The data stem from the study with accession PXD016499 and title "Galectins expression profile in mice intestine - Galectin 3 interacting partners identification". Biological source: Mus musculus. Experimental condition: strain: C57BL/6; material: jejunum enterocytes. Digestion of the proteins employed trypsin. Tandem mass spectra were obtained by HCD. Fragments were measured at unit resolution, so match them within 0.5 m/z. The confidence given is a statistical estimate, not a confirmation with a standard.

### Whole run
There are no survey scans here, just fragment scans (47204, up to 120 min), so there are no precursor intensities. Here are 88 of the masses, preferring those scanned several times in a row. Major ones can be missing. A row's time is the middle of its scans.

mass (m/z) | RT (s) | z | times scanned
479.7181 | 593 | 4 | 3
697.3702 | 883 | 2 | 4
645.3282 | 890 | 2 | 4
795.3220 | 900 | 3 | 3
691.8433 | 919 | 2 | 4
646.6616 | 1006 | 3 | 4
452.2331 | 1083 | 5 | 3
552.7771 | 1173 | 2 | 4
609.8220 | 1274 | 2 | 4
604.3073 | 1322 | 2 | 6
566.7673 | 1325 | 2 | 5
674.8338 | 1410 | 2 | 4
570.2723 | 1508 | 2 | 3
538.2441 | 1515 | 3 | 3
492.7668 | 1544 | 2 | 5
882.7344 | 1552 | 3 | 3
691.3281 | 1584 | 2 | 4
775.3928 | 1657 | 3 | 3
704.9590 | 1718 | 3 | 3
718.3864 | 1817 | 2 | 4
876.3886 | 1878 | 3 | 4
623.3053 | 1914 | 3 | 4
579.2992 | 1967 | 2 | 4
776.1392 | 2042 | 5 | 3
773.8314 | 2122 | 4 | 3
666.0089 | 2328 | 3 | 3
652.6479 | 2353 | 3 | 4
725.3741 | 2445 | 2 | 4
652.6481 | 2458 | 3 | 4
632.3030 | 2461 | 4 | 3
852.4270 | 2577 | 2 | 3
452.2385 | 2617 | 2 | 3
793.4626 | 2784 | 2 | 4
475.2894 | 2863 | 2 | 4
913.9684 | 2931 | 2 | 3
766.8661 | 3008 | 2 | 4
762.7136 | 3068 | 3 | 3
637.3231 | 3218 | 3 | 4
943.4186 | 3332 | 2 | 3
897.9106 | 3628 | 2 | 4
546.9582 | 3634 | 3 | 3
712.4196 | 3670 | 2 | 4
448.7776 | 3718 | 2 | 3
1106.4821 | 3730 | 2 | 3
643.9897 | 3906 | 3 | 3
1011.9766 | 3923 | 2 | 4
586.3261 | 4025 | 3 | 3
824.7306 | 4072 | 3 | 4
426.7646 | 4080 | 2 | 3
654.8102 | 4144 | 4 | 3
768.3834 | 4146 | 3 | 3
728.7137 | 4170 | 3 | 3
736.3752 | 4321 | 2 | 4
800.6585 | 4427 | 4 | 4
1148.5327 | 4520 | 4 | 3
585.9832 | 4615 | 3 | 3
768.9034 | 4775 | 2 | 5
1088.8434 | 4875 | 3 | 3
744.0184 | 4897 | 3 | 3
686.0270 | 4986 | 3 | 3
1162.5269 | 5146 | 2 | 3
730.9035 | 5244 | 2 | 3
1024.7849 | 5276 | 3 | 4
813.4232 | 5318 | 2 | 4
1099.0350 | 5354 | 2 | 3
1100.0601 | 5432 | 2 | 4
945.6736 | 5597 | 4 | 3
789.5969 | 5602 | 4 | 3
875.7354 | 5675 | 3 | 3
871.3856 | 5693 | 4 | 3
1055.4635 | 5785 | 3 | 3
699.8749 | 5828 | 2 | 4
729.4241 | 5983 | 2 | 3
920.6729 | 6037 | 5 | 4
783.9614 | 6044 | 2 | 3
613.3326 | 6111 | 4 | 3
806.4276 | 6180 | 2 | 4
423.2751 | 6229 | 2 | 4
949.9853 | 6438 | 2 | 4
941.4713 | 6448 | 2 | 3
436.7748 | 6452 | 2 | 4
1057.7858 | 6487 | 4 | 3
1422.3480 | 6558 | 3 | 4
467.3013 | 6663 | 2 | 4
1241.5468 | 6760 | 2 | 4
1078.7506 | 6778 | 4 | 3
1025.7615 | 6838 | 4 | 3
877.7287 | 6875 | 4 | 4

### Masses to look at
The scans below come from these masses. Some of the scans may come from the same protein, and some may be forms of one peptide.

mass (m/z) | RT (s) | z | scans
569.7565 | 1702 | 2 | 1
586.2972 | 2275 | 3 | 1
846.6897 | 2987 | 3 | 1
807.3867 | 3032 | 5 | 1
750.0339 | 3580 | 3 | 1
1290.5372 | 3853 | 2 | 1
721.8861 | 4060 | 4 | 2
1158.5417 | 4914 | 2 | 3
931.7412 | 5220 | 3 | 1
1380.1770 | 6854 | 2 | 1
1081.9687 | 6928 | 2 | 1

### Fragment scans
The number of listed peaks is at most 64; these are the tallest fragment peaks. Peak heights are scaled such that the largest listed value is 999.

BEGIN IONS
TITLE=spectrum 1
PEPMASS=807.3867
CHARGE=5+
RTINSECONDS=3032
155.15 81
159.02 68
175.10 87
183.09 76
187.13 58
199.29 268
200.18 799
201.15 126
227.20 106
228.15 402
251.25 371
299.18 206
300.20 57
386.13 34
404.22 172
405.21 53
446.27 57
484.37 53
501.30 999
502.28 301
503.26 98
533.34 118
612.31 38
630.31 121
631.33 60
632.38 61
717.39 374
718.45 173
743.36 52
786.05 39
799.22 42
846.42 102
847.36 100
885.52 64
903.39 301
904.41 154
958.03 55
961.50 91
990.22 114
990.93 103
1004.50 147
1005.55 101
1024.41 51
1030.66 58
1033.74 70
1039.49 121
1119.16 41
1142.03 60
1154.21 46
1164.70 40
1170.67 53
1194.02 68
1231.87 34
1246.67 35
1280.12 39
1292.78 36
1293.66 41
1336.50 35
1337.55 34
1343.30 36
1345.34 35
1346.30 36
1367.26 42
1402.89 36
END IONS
Putative peptide: unassigned

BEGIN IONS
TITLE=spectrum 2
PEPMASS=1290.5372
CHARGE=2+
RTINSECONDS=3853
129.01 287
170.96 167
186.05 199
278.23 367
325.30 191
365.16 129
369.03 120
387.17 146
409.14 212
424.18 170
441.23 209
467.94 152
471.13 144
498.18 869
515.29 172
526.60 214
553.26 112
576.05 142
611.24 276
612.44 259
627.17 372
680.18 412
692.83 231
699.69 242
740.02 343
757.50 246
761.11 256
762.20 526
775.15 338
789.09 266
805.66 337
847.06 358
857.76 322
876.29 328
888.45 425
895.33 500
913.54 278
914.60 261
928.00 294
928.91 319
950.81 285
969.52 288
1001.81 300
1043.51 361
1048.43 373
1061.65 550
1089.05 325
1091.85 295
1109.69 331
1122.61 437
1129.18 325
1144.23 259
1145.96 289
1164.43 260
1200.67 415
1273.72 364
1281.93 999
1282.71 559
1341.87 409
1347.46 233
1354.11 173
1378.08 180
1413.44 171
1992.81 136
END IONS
Putative peptide: [Acetyl]-TKDQNGTWEMESNENFEGYMK (probable, 85%)
Annotated peaks: y1-H2O = 129.01, y2 = 278.23, b3-H2O = 369.03, b3 = 387.17, y3-NH3 = 424.18, y3 = 441.23, y4 = 498.18, b4 = 515.29, b5-H2O = 611.24, y5 = 627.17, y12++ = 740.02, b14++ = 847.06, y7 = 888.45, y19-H2O++ = 1145.96, precursor-H2O++ = 1281.93, y11 = 1347.46

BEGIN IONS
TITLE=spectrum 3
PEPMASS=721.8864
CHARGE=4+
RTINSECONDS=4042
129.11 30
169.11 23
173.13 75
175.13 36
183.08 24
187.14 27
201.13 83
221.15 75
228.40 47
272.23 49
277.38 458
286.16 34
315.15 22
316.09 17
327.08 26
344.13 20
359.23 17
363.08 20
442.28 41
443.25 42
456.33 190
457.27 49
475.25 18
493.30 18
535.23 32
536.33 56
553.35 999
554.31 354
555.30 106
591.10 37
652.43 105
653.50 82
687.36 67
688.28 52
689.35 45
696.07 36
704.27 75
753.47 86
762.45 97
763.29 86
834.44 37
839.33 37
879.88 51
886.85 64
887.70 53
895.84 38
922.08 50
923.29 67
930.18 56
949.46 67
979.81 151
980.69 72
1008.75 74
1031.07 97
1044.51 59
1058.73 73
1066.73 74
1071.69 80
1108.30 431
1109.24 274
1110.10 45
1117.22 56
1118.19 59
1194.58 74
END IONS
Putative peptide: VTLEYRPVIDKTLNEADCATVPPAIR (probable, 90%)
Annotated peaks: a2 = 173.13, y1 = 175.13, b2-H2O = 183.08, b2 = 201.13, y5++ = 277.38, a3 = 286.16, y3 = 359.23, b4 = 443.25, y4 = 456.33, y4 isotope = 457.27, y5 = 553.35, y5 isotope = 554.31, y6 = 652.43, y7 = 753.47, b6 = 762.45, b16++ = 922.08, b17++ = 979.81, b18++ = 1031.07, b19++ = 1066.73, b9 = 1071.69, b20-H2O++ = 1108.30, b20++ = 1117.22

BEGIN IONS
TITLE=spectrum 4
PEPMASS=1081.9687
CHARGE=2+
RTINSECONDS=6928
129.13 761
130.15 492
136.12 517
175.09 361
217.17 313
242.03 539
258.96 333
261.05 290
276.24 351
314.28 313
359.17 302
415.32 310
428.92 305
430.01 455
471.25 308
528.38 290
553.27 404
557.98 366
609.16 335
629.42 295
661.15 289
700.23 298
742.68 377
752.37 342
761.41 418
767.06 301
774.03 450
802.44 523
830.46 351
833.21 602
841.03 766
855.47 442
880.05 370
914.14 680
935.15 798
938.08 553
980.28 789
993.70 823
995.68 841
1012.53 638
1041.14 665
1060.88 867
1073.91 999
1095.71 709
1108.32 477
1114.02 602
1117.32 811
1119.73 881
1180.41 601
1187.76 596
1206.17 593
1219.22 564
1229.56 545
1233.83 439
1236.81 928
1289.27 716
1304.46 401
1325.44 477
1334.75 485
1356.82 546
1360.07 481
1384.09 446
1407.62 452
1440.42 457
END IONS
Putative peptide: no peptide assigned

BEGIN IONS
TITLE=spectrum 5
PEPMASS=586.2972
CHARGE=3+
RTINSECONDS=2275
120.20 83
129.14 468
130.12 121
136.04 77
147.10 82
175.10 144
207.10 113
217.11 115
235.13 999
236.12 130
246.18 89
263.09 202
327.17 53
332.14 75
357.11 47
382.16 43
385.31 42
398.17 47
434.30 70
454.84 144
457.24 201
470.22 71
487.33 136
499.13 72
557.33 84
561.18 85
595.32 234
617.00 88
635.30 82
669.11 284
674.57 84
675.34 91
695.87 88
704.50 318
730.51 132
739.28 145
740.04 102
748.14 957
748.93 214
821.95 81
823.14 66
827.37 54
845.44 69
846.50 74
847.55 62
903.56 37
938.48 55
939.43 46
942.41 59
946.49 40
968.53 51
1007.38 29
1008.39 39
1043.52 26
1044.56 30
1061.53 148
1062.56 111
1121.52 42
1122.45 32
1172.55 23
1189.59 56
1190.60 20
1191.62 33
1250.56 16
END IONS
Putative peptide: DFSAFKDTDNELKVK (confident, 99%)
Annotated peaks: Imm-F = 120.20, y1-H2O = 129.14, y1 = 147.10, a2 = 235.13, y2 = 246.18, b2 = 263.09, b3-H2O = 332.14, y4 = 487.33, y10++ = 595.32, y11++ = 669.11, y12++ = 704.50, y6 = 730.51, y13++ = 748.14, y7 = 845.44, y8 = 946.49, y9-H2O = 1043.52, y9-NH3 = 1044.56, y9 = 1061.53, y9 isotope = 1062.56, y10 = 1189.59, y10 isotope = 1190.60

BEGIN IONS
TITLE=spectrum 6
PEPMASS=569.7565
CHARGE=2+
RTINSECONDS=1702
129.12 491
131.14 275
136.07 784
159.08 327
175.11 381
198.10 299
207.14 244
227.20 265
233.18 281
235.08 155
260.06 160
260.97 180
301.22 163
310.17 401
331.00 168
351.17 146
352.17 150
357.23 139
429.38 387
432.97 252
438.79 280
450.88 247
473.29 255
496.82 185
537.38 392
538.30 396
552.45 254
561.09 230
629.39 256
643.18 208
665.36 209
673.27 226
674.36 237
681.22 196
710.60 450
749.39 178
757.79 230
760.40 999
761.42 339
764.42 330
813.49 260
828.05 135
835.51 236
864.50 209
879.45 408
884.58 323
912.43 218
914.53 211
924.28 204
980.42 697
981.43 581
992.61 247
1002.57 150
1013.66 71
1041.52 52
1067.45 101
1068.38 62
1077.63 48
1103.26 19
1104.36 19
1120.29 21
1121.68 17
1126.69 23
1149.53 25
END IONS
Putative peptide: ASGYSFTDYK (confident, 98%)
Annotated peaks: y1-H2O = 129.12, a2 = 131.14, Imm-Y = 136.07, b2 = 159.08, b3-H2O = 198.10, y2 = 310.17, a4 = 351.17, precursor-H2O++ = 561.09, y5 = 673.27, y6 = 760.40, y6 isotope = 761.42, y8 = 980.42, y9 = 1067.45, y9 isotope = 1068.38

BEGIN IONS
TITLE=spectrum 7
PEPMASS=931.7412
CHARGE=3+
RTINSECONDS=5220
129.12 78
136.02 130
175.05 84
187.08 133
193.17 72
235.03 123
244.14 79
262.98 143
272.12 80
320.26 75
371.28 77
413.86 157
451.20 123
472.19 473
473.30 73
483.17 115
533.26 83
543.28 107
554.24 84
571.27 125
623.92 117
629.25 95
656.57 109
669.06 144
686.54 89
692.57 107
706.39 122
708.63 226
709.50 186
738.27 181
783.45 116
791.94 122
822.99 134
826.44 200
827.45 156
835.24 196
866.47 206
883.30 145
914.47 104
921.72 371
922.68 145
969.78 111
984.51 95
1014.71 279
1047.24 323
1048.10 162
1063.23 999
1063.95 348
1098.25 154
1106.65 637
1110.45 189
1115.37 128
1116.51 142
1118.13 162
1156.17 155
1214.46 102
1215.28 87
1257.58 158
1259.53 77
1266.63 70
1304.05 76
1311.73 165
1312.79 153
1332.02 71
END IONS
Putative peptide: MMYGVSPW[+15.9949]GDAPIDFEN[+0.9840]SAHVPCPR (probable, 85%)
Annotated peaks: Imm-Y = 136.02, y1 = 175.05, a2 = 235.03, b2 = 262.98, y2 = 272.12, y4 = 472.19, y4 isotope = 473.30, b4 = 483.17, y5-NH3 or a5 = 554.24, y5 = 571.27, y11++ = 629.25, y20+++ or a7 = 738.27, y14++ = 791.94, y8 = 866.47, y18++ = 1014.71, y19++ = 1063.23, y20++ = 1106.65, y10 = 1110.45, y21++ = 1156.17, y11 = 1257.58, y24++ = 1332.02

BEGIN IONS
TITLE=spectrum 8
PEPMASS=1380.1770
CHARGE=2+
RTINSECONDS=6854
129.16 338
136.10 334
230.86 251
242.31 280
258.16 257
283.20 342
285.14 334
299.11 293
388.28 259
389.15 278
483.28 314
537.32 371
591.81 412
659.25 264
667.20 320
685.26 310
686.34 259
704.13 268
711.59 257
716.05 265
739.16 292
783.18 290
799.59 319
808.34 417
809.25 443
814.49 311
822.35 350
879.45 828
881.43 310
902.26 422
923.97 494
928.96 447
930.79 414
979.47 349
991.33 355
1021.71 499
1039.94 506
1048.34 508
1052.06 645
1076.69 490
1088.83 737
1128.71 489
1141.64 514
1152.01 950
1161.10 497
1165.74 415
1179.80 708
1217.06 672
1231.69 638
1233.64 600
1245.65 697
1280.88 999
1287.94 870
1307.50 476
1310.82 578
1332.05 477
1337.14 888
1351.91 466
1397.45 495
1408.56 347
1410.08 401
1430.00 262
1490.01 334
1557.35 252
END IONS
Putative peptide: ENFNITCDDLKDGEKRPIPNPICK (possible, 40%)
Annotated peaks: y1-H2O = 129.16, b7 = 822.35, y8 = 881.43, y10 = 1165.74, y12 = 1351.91, b12 = 1408.56

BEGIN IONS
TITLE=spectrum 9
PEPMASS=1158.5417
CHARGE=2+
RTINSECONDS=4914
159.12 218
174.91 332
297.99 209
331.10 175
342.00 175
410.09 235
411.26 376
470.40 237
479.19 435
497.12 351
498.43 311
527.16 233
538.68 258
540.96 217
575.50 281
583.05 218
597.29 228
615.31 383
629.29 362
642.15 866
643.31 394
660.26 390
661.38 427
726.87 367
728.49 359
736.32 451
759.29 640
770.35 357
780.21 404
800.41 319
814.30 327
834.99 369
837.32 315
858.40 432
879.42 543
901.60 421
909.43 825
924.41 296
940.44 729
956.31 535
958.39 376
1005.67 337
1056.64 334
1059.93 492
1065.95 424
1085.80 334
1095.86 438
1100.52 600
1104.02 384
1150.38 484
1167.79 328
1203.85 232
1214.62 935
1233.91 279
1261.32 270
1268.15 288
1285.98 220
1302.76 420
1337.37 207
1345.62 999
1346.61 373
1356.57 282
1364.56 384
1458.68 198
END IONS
Putative peptide: [-17.0265]-QSPNSYVVIMNGSCVEVDVHR (probable, 90%)
Annotated peaks: b4 = 410.09, y3 = 411.26, b5-H2O = 479.19, b5 = 497.12, b6-H2O = 642.15, b6-H2O isotope = 643.31, b6 = 660.26, b7 = 759.29, b8 = 858.40, y8 = 956.31, y10 = 1100.52, y11 = 1214.62, y12 = 1345.62, y12 isotope = 1346.61, y13 = 1458.68

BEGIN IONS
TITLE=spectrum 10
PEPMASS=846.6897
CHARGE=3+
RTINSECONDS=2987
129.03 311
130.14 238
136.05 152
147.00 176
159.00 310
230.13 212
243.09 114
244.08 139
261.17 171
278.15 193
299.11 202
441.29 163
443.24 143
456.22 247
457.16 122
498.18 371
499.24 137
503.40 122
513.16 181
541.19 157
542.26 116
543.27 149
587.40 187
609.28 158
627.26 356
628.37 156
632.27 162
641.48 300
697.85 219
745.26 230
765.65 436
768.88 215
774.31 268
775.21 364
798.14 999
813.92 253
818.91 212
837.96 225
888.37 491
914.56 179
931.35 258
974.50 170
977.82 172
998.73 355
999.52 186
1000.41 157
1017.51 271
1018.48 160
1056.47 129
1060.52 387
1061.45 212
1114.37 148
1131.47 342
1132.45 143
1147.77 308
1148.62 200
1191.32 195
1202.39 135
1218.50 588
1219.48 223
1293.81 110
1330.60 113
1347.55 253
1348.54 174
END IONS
Against scan 2, the neutral mass is about 42.01 Da lighter. Shared peaks include scan 2's y2, y3, y4, y5, y7 and y11.
Putative peptide: TKDQNGTWEMESNENFEGYMK (confident, 99%)
Annotated peaks: y1-H2O = 129.03, Imm-Y = 136.05, y1 = 147.00, Imm-W = 159.00, b2 = 230.13, y2 = 278.15, y3 = 441.29, b4-NH3 = 456.22, y4 = 498.18, y4 isotope = 499.24, b10-H2O++ or b5 = 587.40, y5-H2O = 609.28, y5 = 627.26, y5 isotope = 628.37, b7 = 745.26, y6 = 774.31, y7 = 888.37, b8 = 931.35, y8 = 1017.51, y8 isotope = 1018.48, b9 = 1060.52, b9 isotope = 1061.45, y9 = 1131.47, y9 isotope = 1132.45, y10 = 1218.50, y10 isotope = 1219.48, y11 = 1347.55, y11 isotope = 1348.54

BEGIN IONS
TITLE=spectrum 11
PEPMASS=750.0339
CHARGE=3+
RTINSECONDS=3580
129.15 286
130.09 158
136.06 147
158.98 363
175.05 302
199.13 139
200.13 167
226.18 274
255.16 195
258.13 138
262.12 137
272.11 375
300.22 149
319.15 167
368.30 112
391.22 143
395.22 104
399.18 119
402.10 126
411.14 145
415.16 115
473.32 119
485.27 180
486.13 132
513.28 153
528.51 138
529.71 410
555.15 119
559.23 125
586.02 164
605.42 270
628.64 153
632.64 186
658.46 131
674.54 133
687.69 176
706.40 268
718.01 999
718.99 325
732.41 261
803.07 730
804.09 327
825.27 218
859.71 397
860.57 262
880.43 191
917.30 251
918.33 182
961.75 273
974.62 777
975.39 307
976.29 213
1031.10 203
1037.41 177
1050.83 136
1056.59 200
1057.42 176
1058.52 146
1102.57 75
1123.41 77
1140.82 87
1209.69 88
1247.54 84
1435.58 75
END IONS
Putative peptide: WLDDIGLPQYKDQFHESR selected as M+1 (confident, 99%)
Annotated peaks: Imm-Y = 136.06, Imm-W = 158.98, y1 = 175.05, y2 = 262.12, a2 = 272.11, b2 = 300.22, y3 = 391.22, b3 = 415.16, y9++ = 605.42, y11++ = 718.01, y13++ = 803.07, y14++ = 859.71, y15++ = 917.30, y16++ = 974.62, y17++ = 1031.10, b17++ = 1037.41, y9 = 1209.69

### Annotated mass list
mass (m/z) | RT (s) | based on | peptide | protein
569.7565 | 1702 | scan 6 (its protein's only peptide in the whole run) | ASGYSFTDYK | IgA heavy chain variable region (K7T9M5) (rests on one peptide)
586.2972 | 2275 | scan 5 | DFSAFKDTDNELKVK | Cnnm4
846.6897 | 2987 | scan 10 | TKDQNGTWEMESNENFEGYMK | Rbp2
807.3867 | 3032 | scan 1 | unknown | -
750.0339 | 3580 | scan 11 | WLDDIGLPQYKDQFHESR selected as M+1 | Ppfibp2
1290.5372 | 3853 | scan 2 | [Acetyl]-TKDQNGTWEMESNENFEGYMK | Rbp2
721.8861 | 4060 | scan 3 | VTLEYRPVIDKTLNEADCATVPPAIR | Sdha
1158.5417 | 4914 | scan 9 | [-17.0265]-QSPNSYVVIMNGSCVEVDVHR | Acaca
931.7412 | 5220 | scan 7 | MMYGVSPW[+15.9949]GDAPIDFEN[+0.9840]SAHVPCPR | Acaca
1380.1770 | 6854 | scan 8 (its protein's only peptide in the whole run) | ENFNITCDDLKDGEKRPIPNPICK (only a guess) | Ddx43, if the peptide is right (rests on one peptide)
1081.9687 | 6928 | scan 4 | unknown | -

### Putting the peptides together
- Scans 7 and 9: 2 peptides of Acetyl-CoA carboxylase 1 (Acaca, Q5SWU9). These scans cover residues 477-501 and 687-707 of its 2345 residues.